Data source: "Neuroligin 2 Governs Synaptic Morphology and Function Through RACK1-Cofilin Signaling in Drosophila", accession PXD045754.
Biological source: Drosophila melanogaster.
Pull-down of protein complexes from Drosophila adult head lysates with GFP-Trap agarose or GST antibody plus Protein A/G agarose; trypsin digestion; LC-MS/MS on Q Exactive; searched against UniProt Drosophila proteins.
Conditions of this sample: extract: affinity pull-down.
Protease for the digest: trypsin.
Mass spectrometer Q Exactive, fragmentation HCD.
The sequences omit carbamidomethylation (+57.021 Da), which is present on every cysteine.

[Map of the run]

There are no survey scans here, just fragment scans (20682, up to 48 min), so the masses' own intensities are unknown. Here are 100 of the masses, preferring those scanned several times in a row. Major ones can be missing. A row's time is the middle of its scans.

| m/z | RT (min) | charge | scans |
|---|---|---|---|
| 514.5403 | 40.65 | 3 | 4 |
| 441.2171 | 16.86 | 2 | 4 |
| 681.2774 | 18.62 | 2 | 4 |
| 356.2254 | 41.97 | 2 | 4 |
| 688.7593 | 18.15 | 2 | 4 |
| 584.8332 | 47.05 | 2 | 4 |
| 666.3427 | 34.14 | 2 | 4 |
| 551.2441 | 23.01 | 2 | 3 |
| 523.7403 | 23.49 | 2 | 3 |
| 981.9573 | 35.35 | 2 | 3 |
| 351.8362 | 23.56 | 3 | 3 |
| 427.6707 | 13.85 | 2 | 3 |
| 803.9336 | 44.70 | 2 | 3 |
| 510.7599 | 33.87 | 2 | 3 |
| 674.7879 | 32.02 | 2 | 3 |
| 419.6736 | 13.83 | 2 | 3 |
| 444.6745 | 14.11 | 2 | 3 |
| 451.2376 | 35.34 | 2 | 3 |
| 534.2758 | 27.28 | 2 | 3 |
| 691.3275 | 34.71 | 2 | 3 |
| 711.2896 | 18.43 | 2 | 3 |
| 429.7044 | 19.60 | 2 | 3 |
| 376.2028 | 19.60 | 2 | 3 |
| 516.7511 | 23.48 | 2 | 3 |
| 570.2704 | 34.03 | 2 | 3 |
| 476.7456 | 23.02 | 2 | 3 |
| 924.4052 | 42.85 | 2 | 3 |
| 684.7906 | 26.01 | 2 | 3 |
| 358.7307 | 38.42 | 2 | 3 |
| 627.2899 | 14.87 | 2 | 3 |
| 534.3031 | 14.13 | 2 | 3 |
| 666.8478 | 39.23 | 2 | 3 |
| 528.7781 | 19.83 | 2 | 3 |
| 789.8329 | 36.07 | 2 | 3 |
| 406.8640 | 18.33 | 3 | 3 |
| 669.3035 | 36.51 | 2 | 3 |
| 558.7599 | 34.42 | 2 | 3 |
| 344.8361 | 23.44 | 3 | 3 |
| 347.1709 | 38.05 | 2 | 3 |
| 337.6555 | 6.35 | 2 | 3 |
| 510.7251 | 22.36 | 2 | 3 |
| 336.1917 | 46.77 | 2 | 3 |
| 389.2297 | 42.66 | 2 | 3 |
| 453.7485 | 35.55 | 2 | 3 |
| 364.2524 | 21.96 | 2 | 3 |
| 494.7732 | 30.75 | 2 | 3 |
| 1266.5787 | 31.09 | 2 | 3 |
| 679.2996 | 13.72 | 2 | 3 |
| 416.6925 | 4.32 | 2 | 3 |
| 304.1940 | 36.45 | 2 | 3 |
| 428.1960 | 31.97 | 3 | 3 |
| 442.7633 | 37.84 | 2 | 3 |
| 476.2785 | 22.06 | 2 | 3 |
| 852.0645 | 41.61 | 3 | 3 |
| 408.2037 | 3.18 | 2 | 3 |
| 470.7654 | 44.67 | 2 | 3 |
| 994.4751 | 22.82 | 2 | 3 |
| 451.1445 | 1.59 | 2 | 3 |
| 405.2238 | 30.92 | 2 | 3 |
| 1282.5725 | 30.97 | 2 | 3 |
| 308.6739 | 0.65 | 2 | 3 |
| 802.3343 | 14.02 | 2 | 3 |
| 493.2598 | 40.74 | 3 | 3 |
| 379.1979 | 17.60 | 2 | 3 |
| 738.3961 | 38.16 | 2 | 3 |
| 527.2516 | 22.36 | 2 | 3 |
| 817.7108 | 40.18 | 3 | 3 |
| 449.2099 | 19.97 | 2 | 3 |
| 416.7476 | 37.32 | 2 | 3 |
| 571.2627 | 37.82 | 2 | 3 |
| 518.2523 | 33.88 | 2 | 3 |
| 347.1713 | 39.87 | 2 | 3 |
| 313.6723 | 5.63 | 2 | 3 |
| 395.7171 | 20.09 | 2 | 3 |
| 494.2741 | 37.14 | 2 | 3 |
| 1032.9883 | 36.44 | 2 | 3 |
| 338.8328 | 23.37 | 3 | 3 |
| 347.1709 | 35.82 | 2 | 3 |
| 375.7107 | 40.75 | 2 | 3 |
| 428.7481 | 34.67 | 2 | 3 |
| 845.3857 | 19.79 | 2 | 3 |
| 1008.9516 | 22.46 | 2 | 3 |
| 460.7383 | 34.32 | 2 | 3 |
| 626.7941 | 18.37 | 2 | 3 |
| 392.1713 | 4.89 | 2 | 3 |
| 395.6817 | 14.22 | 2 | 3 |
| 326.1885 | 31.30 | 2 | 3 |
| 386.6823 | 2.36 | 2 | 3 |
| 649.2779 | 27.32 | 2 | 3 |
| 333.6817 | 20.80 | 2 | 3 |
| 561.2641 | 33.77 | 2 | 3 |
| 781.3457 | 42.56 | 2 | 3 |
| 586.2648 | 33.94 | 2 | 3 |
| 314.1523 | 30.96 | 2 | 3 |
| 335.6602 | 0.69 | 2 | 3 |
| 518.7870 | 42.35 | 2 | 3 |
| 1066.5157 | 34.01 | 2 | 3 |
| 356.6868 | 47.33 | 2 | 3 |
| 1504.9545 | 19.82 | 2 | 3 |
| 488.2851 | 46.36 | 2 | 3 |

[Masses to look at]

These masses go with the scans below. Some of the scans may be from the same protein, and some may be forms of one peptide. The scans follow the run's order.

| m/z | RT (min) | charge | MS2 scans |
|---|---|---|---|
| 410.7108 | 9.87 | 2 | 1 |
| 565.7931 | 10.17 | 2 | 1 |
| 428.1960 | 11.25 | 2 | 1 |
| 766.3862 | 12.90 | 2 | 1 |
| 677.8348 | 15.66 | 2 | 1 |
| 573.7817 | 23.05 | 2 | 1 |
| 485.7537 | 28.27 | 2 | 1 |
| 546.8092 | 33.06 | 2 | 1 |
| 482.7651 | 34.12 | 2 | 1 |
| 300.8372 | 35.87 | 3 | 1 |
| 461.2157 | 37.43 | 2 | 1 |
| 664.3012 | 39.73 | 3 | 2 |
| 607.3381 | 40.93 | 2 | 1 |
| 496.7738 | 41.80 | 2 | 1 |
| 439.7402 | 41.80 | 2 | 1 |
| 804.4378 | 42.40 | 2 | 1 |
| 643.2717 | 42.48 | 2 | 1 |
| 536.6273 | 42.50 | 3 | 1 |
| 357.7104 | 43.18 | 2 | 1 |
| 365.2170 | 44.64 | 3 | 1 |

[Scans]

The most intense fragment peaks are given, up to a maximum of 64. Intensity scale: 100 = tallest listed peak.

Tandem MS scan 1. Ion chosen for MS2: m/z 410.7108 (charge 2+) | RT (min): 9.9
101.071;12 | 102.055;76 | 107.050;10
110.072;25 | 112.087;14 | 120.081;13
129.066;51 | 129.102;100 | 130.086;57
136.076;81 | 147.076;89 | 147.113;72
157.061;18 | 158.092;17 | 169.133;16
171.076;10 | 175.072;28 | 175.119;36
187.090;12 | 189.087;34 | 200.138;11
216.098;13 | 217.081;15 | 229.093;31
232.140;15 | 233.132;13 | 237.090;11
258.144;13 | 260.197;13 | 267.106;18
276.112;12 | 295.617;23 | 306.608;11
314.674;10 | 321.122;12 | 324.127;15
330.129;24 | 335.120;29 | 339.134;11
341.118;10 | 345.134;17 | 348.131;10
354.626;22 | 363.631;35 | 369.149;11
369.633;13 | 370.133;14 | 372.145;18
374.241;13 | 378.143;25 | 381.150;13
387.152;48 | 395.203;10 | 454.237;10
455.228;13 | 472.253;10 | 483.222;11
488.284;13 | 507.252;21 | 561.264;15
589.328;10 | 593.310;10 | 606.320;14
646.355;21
Peaks accounted for: y1 +K 147.113, y2 +I 260.197, y3 +N 374.241, y4 +N 488.284, y5 +T 589.328, y6 +G 646.355, b2 +SS 175.072, y1-H2O 129.102, y1-NH3 130.086, y6-H2O++ 314.674, b2-H2O 157.061, a2 147.076
Assignment: SSGTNNIK
Probability correct: 99%
Other candidates: none close
From: GH21475p (Spn77Bc, Q9VPH9)

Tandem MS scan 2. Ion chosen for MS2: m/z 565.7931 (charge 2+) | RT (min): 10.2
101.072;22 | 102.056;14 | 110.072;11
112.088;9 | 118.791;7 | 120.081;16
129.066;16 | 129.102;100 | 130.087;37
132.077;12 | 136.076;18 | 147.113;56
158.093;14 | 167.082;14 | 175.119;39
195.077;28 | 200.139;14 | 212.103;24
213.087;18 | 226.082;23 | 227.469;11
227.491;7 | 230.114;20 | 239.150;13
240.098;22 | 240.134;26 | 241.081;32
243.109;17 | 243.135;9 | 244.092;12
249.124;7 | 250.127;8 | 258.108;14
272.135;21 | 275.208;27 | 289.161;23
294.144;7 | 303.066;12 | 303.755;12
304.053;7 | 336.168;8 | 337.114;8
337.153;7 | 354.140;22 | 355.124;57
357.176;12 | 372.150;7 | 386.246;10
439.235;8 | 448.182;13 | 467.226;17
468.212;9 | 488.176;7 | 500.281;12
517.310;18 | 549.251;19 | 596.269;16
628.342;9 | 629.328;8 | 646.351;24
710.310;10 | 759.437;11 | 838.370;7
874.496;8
Peaks accounted for: y1 +K 147.113, y2 +K 275.208, y4 +NQ 517.310, y5 +E 646.351, y6 +L 759.437, b2 +QE 258.108, b3 +N 372.150, y1-H2O 129.102, y1-NH3 130.087, y4-NH3 500.281, y5-H2O 628.342, y5-NH3 629.328, b2-H2O 240.098, b2-NH3 241.081, b3-H2O 354.140, b3-NH3 355.124, b4-H2O 467.226, b4-NH3 468.212, b5-H2O 596.269, b6-H2O 710.310, b7-H2O 838.370, a1 101.072, a2 230.114, int EN-H2O 226.082, int NQ 243.109, int LE 243.135, int EN 244.092, int ENL 357.176, immonium E 102.056
Assignment: QENLENQKK
Probability correct: 99%
Other candidates: none close
From: Kinesin heavy chain (Khc, P17210)

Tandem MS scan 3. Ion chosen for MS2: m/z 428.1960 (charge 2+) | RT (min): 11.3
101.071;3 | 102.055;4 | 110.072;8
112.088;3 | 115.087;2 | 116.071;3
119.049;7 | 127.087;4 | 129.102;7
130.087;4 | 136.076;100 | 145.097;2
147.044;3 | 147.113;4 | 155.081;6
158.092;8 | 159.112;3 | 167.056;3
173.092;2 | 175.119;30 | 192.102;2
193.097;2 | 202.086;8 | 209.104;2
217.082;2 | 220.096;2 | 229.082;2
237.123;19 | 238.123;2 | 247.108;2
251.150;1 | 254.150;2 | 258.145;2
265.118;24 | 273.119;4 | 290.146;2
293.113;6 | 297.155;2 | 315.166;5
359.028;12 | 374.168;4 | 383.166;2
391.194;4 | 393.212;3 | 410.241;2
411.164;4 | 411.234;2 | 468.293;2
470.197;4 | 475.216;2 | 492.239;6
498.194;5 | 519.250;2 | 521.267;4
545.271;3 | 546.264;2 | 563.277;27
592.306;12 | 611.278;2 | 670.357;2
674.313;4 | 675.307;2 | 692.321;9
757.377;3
Peaks accounted for: y1 +R 175.119, y2 +D 290.146, y3 +T 391.194, y4 +T 492.239, y5 +A 563.277, y6 +E 692.321, b2 +YE 293.113, y1-NH3 158.092, y2-NH3 273.119, y3-NH3 374.168, y4-NH3 475.216, y5-H2O 545.271, y6-H2O 674.313, a2 265.118, int AT-CO 145.097, int AT-H2O 155.081, int AT 173.092, int TD 217.082, immonium E 102.055, immonium R-NH3 112.088, immonium Y 136.076
Assignment: YEATTDR
Probability correct: 99%
Other candidates: none close
From: Galactose mutarotase (CG32444-RA, B5RJN5)

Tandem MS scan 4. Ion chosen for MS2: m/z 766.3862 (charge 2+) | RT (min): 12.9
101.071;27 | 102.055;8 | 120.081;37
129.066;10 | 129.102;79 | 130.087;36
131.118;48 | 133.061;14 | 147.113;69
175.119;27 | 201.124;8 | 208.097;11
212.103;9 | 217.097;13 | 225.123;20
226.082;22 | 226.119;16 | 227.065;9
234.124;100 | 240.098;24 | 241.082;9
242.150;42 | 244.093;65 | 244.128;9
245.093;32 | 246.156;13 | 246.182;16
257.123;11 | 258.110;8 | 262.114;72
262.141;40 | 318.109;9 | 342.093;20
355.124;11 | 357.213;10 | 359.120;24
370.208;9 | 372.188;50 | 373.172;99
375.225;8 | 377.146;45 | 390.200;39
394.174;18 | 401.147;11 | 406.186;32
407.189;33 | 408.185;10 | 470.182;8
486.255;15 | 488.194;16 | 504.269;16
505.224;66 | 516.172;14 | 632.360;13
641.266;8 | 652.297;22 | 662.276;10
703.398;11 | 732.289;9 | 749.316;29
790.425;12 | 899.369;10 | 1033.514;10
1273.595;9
Peaks accounted for: y1 +K 147.113, y2 +V 246.182, y3 +E 375.225, y4 +E 504.269, y5 +K 632.360, y6 +A 703.398, y7 +S 790.425, y9 +NE 1033.514, b2 +IQ 242.150, b3 +Q 370.208, y1-H2O 129.102, y1-NH3 130.087, y3-H2O 357.213, y4-H2O 486.255, y11-NH3 1273.595, b2-NH3 225.123, immonium Q 101.071, immonium E 102.055
Assignment: IQQENESAKEEVK
Probability correct: 99%
Other candidates: none close
From: Kinesin heavy chain (Khc, P17210)

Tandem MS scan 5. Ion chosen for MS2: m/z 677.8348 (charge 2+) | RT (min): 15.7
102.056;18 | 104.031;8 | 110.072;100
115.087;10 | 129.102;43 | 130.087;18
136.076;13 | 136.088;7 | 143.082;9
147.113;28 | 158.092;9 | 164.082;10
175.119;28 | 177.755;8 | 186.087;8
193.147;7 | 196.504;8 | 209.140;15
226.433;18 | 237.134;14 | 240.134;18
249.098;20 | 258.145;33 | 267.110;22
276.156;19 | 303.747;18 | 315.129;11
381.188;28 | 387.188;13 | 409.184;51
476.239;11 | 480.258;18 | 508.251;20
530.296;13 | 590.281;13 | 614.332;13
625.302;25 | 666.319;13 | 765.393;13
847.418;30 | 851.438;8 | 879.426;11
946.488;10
Peaks accounted for: y1 +K 147.113, y2 +E 276.156, y4 +AE 476.239, y5 +N 590.281, y8 +SAV 847.418, y9 +V 946.488, b2 +AA 143.082, b4 +EH 409.184, b5 +V 508.251, b7 +SA 666.319, b8 +V 765.393, b9 +N 879.426, y1-H2O 129.102, y1-NH3 130.087, y2-H2O 258.145, y3-H2O 387.188, a2 115.087, a4 381.188, a5 480.258, a9 851.438, int NA-CO 158.092, int NA 186.087, int HV-CO 209.140, int HV 237.134, int EH-H2O 249.098, int EH 267.110, int NAE 315.129, immonium E 102.056, immonium H 110.072
Assignment: AAEHVSAVNAEEK
Probability correct: 99%
Other candidates: none close
From: Kinesin heavy chain (Khc, P17210)

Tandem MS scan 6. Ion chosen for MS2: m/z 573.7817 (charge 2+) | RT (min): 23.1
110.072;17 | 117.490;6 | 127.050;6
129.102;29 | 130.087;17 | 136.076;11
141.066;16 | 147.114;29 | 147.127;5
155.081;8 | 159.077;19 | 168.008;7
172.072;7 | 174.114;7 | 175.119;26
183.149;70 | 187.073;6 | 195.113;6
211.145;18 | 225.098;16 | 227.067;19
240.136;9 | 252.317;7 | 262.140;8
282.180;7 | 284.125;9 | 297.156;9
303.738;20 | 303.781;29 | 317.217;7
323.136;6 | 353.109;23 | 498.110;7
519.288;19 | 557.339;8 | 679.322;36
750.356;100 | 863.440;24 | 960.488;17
Peaks accounted for: y1 +R 175.119, y5 519.288, y6 +C 679.322, y7 +A 750.356, y8 +I 863.440, y9 +P 960.488, b2 +GE 187.073, b3 +P 284.125, a2 159.077, int PIA 282.180
Assignment: GEPIACGSTVR
Probability correct: 99%
Other candidates: none close
From: GH21273p (BEST:LD29996, Q9VNA3)

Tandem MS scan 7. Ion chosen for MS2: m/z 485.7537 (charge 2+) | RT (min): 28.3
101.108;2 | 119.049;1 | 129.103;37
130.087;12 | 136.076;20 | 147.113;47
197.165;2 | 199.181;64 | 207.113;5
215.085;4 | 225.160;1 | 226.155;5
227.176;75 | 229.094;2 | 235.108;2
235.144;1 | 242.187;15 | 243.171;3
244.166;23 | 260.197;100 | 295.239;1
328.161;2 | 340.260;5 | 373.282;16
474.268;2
Peaks accounted for: y1 +K 147.113, y4 +NNV 474.268, b2 +YA 235.108, y1-H2O 129.103, y1-NH3 130.087, a2 207.113, immonium K 101.108, immonium Y 136.076
Assignment: YAYVNNVK
Probability correct: 90%
Other candidates: none close
From: GH21475p (Spn77Bc, Q9VPH9)

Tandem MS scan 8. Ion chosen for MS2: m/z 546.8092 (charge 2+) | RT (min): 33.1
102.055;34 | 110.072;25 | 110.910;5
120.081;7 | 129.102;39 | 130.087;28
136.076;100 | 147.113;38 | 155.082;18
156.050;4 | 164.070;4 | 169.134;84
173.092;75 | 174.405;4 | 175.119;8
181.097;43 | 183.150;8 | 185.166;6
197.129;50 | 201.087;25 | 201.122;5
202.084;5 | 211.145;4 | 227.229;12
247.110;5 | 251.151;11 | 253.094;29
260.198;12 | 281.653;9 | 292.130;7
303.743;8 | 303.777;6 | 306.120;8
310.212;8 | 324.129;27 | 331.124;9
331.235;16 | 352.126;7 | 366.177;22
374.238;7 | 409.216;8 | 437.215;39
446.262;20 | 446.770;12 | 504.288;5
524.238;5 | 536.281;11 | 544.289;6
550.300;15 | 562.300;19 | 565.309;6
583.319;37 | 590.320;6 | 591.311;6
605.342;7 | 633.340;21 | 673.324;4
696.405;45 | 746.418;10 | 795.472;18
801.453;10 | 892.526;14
Peaks accounted for: y1 +K 147.113, y2 +L 260.198, y3 +A 331.235, y4 +D 446.262, y5 +H 583.319, y6 +I 696.405, y7 +V 795.472, y8 +P 892.526, y8++ 446.770, b2 +AE 201.087, y1-H2O 129.102, y1-NH3 130.087, y5-H2O 565.309, a2 173.092, int PVI 310.212, int HDA 324.129, int IHD 366.177, int IHDA 437.215, int PVIHD 562.300, int PVIHDA 633.340, immonium E 102.055, immonium H 110.072
Assignment: AEPVIHDALK
Probability correct: 90%
Other candidates: none close
From: Thioredoxin domain-containing protein 17 (cl, Q9VMQ9)

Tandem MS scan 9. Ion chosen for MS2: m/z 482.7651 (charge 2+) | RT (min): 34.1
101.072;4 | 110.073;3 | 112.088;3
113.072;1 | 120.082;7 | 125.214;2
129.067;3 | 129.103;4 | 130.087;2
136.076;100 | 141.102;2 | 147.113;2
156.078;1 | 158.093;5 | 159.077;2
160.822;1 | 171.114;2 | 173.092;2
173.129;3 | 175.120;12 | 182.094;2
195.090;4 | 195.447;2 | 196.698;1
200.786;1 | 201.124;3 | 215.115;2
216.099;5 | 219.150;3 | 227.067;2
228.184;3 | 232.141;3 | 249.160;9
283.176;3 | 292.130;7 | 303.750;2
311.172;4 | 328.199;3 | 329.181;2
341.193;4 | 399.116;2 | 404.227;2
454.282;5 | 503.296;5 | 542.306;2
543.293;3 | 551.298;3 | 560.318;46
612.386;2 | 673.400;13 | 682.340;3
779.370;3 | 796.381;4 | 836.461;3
Peaks accounted for: y1 +R 175.120, y2 +G 232.141, y5 +GTL 503.296, y6 +G 560.318, y7 +I 673.400, y8 +Y 836.461, b2 +GA 129.067, b3 +Y 292.130, y1-NH3 158.093, y2-NH3 215.115, y3-NH3 328.199, y6-H2O 542.306, y6-NH3 543.293, a2 101.072, int GT 159.077, int IG 171.114, int GGT 216.099, int IGGT 329.181, immonium R-NH3 112.088, immonium Y 136.076
Assignment: GAYIGGTLGR
Probability correct: 99%
Other candidates: none close
From: Galactose mutarotase (CG32444-RA, B5RJN5)

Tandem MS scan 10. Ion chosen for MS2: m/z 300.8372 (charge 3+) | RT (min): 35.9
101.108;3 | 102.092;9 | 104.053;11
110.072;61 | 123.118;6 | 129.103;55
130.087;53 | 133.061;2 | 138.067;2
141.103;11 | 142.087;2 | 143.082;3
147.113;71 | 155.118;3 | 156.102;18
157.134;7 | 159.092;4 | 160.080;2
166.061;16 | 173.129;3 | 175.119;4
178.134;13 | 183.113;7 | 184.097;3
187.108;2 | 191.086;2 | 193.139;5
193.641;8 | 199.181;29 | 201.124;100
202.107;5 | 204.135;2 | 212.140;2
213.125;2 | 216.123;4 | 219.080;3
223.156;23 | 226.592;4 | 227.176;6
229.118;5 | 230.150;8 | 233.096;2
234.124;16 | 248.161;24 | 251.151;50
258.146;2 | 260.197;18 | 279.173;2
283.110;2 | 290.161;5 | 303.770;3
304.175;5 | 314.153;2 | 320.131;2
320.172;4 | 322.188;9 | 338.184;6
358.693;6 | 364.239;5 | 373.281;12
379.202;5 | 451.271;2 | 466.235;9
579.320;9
Peaks accounted for: y1 +K 147.113, y2 +T 248.161, y3 +M 379.202, y4 +S 466.235, y5 +L 579.320, y5++ 290.161, y6++ +H 358.693, b3 +ALH 322.188, y1-H2O 129.103, y1-NH3 130.087, y2-H2O 230.150, b3-H2O 304.175, a2 157.134, int SMT 320.131, int HLS-H2O 320.172, int HLS 338.184, immonium K 101.108, immonium M 104.053, immonium H 110.072
Assignment: ALHLSMTK
Probability correct: 99%
Other candidates: none close
From: Cytochrome b-c1 complex subunit 7 (UQCR-14, Q9VXI6)

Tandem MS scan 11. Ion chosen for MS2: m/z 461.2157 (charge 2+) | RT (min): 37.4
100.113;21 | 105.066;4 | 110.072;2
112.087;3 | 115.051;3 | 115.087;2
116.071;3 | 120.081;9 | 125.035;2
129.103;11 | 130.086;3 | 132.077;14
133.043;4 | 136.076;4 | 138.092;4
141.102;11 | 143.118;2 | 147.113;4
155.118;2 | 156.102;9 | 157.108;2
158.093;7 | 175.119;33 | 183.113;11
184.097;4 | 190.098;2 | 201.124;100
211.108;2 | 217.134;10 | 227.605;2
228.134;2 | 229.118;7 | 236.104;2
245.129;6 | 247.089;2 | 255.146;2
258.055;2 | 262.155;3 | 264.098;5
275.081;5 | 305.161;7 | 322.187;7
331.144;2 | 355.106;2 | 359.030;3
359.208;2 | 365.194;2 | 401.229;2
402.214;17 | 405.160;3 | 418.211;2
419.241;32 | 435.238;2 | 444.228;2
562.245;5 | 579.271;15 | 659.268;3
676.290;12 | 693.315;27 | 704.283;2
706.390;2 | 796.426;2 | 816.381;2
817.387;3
Peaks accounted for: y1 +R 175.119, y2 +F 322.187, y3 +P 419.241, y4 +C 579.271, y5 +N 693.315, b2 +DL 229.118, y1-H2O 157.108, y1-NH3 158.093, y2-NH3 305.161, y3-H2O 401.229, y3-NH3 402.214, y4-NH3 562.245, y5-NH3 676.290, b2-H2O 211.108, a2 201.124, int PF-CO 217.134, int LN 228.134, int PF 245.129, int NC-CO 247.089, int NC 275.081, int CPF 405.160, immonium R-NH3 112.087, immonium F 120.081, immonium C(cam) 133.043
Assignment: DLNCPFR
Probability correct: 99%
Other candidates: none close
From: Thioredoxin domain-containing protein 17 (cl, Q9VMQ9)

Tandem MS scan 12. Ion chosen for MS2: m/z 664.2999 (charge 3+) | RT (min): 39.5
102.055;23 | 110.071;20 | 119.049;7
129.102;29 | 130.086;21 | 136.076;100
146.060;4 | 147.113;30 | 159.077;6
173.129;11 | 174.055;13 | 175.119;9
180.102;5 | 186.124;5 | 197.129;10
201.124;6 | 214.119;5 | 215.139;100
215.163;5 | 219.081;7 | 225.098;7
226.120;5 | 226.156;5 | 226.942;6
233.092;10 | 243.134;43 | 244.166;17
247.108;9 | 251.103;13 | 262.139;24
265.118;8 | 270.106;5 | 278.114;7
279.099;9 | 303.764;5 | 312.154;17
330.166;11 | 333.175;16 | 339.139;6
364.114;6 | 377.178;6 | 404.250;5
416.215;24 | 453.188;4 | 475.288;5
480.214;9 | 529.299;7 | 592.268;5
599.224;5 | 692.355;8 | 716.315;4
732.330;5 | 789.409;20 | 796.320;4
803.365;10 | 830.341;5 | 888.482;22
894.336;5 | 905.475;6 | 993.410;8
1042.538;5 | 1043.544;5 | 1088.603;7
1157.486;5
Peaks accounted for: none
Assignment: unassigned

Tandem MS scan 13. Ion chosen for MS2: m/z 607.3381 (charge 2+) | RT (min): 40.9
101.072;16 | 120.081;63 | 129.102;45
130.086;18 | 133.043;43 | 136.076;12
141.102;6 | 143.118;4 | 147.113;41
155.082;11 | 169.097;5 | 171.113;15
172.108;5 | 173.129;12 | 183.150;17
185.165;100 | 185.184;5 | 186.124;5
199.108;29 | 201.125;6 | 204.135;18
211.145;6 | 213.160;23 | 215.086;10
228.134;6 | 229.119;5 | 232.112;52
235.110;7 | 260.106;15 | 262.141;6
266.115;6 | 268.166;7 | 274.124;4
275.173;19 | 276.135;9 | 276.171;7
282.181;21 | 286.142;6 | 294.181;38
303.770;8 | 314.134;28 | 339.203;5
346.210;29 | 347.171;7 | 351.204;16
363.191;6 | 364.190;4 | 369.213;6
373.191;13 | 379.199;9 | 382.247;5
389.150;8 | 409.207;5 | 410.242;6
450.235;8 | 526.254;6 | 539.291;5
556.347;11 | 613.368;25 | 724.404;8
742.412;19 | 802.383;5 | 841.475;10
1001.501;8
Peaks accounted for: y1 +K 147.113, y2 +G 204.135, y3 +A 275.173, y4 +A 346.210, y6 +PI 556.347, y7 +G 613.368, y8 +E 742.412, y9 +V 841.475, y10 +C 1001.501, b2 +VI 213.160, b3 +C 373.191, y1-H2O 129.102, y1-NH3 130.086, y2-H2O 186.124, y8-H2O 724.404, y8-NH3++ 363.191, a2 185.165, int GPI 268.166, int PIA 282.181, int VEG 286.142, int GPIA 339.203, int CVE 389.150, int PIAAG 410.242, immonium C(cam) 133.043
Assignment: VICVEGPIAAGK
Probability correct: 90%
Other candidates: none close
From: NADH dehydrogenase [ubiquinone] 1 alpha subcomplex subunit 10, mitochondrial (ND-42, P91929)

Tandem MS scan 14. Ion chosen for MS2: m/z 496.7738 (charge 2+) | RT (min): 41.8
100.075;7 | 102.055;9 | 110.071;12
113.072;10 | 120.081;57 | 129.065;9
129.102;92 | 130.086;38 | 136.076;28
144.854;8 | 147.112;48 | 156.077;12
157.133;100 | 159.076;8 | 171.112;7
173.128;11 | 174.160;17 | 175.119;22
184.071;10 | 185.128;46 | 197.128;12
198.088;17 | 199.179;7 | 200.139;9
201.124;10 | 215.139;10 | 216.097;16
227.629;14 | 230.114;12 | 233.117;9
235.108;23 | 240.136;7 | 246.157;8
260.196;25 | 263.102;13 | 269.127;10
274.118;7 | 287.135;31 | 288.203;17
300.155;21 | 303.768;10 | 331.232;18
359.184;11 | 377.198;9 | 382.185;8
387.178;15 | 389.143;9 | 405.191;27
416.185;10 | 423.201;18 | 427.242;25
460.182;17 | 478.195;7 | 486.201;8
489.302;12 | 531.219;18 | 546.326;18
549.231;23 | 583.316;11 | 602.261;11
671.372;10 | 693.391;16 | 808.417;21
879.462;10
Peaks accounted for: y1 +K 147.112, y2 +I 260.196, y3 +A 331.232, y5 +SA 489.302, y6 +G 546.326, y7 +F 693.391, y8 +D 808.417, y9 +A 879.462, b2 +LA 185.128, b3 +D 300.155, y1-H2O 129.102, y1-NH3 130.086, a2 157.133, int GSA-H2O 198.088, int GSA 216.097, int SAA 230.114, int GSAA 287.135, immonium F 120.081
Assignment: LADFGSAAIK
Probability correct: 99%
Other candidates: none close
From: Serine/threonine-protein kinase Tao (Tao, Q0KHQ5)

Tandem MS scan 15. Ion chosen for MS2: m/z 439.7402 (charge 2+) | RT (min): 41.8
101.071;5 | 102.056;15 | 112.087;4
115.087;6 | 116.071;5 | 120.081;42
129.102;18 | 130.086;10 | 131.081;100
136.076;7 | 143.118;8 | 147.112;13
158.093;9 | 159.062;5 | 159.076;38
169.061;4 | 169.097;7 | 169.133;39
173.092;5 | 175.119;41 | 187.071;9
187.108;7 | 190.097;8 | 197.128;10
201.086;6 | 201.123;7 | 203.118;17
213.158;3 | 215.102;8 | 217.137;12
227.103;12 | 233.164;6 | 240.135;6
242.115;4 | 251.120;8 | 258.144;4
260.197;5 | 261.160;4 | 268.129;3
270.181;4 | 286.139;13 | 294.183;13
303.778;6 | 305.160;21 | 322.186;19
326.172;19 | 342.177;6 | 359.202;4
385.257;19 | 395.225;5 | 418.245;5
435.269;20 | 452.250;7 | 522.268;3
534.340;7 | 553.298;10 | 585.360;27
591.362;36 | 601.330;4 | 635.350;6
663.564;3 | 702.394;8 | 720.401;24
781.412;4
Peaks accounted for: y1 +R 175.119, y2 +F 322.186, y3 +I 435.269, y4 +V 534.340, y5 +G 591.362, y6 +E 720.401, b2 +SA 159.076, y1-NH3 158.093, y2-NH3 305.160, y3-NH3 418.245, y6-H2O 702.394, a2 131.081, int EG-H2O 169.061, int AE-CO 173.092, int EG 187.071, int AE 201.086, int VI 213.158, int IF-CO 233.164, int IF 261.160, int EGV-H2O 268.129, int GVI 270.181, int EGV 286.139, immonium E 102.056, immonium R-NH3 112.087, immonium F 120.081
Assignment: SAEGVIFR
Probability correct: 99%
Other candidates: none close
From: Galactose mutarotase (CG32444-RA, B5RJN5)

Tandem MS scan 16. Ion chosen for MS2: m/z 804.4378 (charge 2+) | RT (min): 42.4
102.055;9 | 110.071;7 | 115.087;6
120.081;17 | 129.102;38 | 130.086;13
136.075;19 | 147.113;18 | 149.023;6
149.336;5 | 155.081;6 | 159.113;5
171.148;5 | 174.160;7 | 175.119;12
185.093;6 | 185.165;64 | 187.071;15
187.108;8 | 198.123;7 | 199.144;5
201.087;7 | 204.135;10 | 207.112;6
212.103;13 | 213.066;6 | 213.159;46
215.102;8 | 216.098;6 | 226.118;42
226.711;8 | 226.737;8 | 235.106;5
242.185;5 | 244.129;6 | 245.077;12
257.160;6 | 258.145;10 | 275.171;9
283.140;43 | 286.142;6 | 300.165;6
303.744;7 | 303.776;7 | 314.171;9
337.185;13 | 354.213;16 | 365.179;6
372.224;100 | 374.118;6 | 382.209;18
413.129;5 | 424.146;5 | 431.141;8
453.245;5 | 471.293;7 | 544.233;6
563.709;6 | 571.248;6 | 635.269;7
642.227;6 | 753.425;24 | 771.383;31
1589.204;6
Peaks accounted for: y1 +K 147.113, y2 +Q 275.171, y3 +P 372.224, y4 +V 471.293, y7 +PNA 753.425, b2 +IV 213.159, y1-H2O 129.102, y1-NH3 130.086, y2-H2O 257.160, y2-NH3 258.145, y3-H2O 354.213, a2 185.165, int PNA 283.140, int VVD 314.171, int DEE 374.118, int GLPN 382.209, int DEEG 431.141, immonium E 102.055
Assignment: IVVDEEGLPNAVPQK
Probability correct: 90%
Other candidates: none close
From: GH21475p (Spn77Bc, Q9VPH9)

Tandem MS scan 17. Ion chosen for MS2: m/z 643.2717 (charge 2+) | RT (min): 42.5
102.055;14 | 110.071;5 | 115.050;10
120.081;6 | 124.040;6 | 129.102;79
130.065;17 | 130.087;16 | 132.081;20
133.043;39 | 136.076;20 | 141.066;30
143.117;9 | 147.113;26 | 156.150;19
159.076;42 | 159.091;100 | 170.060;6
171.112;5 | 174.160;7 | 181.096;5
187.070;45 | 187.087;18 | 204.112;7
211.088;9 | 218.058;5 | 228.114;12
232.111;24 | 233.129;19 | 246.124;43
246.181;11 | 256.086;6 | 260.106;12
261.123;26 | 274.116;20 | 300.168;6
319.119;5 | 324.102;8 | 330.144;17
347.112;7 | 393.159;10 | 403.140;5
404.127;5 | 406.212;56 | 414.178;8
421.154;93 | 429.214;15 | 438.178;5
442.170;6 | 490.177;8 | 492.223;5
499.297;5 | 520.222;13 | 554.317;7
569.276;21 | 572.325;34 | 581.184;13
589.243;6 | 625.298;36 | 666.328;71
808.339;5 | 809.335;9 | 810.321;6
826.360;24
Peaks accounted for: y1 +K 147.113, y2 +V 246.181, y3 +C 406.212, y4 +Y 569.276, y5 +P 666.328, y6 +C 826.360, b2 +GE 187.070, y1-H2O 129.102, y1-NH3 130.087, y6-NH3 809.335, b4-H2O 442.170, a2 159.076, int CPY 421.154, int PYCV 520.222, int CPYC 581.184, immonium E 102.055, immonium C(cam) 133.043, immonium Y 136.076, immonium W 159.091
Assignment: GESWCPYCVK
Probability correct: 99%
Other candidates: none close
From: Thioredoxin domain-containing protein 17 (cl, Q9VMQ9)

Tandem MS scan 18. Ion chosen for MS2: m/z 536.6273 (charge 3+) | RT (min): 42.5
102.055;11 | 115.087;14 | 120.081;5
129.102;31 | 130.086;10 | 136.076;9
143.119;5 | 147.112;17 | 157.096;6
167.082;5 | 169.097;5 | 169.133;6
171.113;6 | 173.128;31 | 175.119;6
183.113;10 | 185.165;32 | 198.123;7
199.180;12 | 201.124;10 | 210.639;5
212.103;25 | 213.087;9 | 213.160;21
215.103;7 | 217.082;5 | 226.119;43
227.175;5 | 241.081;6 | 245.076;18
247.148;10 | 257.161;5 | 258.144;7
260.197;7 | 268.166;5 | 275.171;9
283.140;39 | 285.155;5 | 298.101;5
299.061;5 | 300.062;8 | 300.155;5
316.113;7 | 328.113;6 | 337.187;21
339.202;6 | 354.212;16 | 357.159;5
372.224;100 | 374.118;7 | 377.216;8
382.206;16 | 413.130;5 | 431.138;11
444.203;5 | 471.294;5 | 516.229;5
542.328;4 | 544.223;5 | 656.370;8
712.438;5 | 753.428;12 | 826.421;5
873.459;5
The same neutral mass as scan 16, in a different charge state and at about the same time. Recurring here: scan 16's b2, y1, y2, y3, y4 and y7.
Peaks accounted for: y1 +K 147.112, y2 +Q 275.171, y3 +P 372.224, y4 +V 471.294, y5 +A 542.328, y6 +N 656.370, y7 +P 753.428, y7++ 377.216, b2 +IV 213.160, y1-H2O 129.102, y1-NH3 130.086, y2-H2O 257.161, y2-NH3 258.144, y3-H2O 354.212, a2 185.165, int GLP 268.166, int PNA 283.140, int NAV 285.155, int EEG-H2O 298.101, int EGL 300.155, int EEG 316.113, int DEE 374.118, int GLPN 382.206, int DEEG 431.138, immonium E 102.055
Assignment: IVVDEEGLPNAVPQK
Probability correct: 99%
Other candidates: none close
From: GH21475p (Spn77Bc, Q9VPH9)

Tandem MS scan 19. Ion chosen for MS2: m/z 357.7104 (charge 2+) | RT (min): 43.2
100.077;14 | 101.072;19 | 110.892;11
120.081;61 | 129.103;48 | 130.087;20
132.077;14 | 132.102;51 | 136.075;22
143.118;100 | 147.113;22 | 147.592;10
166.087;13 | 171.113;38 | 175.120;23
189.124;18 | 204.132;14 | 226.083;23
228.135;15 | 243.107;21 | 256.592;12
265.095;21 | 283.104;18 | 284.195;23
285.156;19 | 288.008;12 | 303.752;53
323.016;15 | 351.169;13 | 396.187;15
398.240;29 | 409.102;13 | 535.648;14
Peaks accounted for: y1 +I 132.102, y2 +G 189.124, b2 +IG 171.113, b3 +I 284.195, b4 +N 398.240, a2 143.118, int GIN 285.156, immonium Q 101.072
Assignment: IGINQGI
Probability correct: 95%
Other candidates: none close
From: NADH dehydrogenase [ubiquinone] 1 alpha subcomplex subunit 10, mitochondrial (ND-42, P91929)

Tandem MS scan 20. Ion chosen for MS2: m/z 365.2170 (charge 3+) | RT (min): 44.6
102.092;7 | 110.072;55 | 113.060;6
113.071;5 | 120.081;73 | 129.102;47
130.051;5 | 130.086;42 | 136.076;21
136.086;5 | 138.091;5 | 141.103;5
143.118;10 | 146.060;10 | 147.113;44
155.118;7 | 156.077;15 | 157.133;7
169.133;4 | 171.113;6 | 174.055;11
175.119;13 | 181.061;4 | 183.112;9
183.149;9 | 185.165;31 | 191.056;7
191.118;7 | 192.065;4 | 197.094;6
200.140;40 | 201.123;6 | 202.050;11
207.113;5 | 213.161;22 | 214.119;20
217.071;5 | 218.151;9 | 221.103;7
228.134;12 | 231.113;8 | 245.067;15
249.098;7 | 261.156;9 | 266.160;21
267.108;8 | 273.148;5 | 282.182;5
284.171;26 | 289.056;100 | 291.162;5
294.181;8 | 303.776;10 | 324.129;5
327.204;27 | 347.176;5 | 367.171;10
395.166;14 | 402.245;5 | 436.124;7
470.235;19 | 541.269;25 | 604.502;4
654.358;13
Peaks accounted for: y1 +K 147.113, y2 +H 284.171, y3++ +E 207.113, y4 +G 470.235, y5 +A 541.269, y6 +L 654.358, b2 +LV 213.161, b3 +N 327.204, y1-H2O 129.102, y1-NH3 130.086, y2-H2O 266.160, a2 185.165, int GEH 324.129, int AGEH 395.166, immonium H 110.072
Assignment: LVNLLAGEHK
Probability correct: 99%
Other candidates: none close
From: IP05783p (GstE9-RA, D8FT08)

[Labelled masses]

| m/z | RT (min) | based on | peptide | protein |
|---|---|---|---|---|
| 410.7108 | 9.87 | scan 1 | SSGTNNIK | Spn77Bc |
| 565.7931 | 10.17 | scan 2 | QENLENQKK | Khc |
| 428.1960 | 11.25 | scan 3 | YEATTDR | Galactose mutarotase (B5RJN5) |
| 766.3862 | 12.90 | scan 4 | IQQENESAKEEVK | Khc |
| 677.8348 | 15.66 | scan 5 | AAEHVSAVNAEEK | Khc |
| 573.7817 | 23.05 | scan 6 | GEPIACGSTVR | GH21273p (Q9VNA3) |
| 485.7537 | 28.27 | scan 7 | YAYVNNVK | Spn77Bc |
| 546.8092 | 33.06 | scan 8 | AEPVIHDALK | Thioredoxin domain-containing protein 17 (Q9VMQ9) |
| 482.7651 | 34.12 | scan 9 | GAYIGGTLGR | Galactose mutarotase (B5RJN5) |
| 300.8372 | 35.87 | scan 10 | ALHLSMTK | UQCR-14 |
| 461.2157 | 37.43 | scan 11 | DLNCPFR | Thioredoxin domain-containing protein 17 (Q9VMQ9) |
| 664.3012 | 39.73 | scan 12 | no label | - |
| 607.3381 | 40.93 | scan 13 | VICVEGPIAAGK | ND-42 |
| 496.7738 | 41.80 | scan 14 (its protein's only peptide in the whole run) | LADFGSAAIK | Tao (rests on one peptide) |
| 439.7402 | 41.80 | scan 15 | SAEGVIFR | Galactose mutarotase (B5RJN5) |
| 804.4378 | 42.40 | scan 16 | IVVDEEGLPNAVPQK | Spn77Bc |
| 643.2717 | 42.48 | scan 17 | GESWCPYCVK | Thioredoxin domain-containing protein 17 (Q9VMQ9) |
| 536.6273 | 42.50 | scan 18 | IVVDEEGLPNAVPQK | Spn77Bc |
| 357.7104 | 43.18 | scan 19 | IGINQGI | ND-42 |
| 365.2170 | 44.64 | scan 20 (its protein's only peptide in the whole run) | LVNLLAGEHK | GstE9-RA (rests on one peptide) |

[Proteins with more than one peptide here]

- Scans 1, 7, 16 and 18: 3 peptides of GH21475p (Spn77Bc, Q9VPH9). These scans cover residues 242-249 and 363-385 of its 416 residues.
- Scans 2, 4 and 5: 3 peptides of Kinesin heavy chain (Khc, P17210). These scans cover residues 221-229, 493-505 and 700-712 of its 975 residues.
- Scans 3, 9 and 15: 3 peptides of Galactose mutarotase (CG32444-RA, B5RJN5). These scans cover residues 89-98, 145-152 and 184-190 of its 383 residues.
- Scans 8, 11 and 17: 3 peptides of Thioredoxin domain-containing protein 17 (cl, Q9VMQ9). These scans cover residues 39-58 and 79-85 of its 126 residues.
- Scans 13 and 19: 2 peptides of NADH dehydrogenase [ubiquinone] 1 alpha subcomplex subunit 10, mitochondrial (ND-42, P91929). These scans cover residues 84-95 and 401-407 of its 407 residues.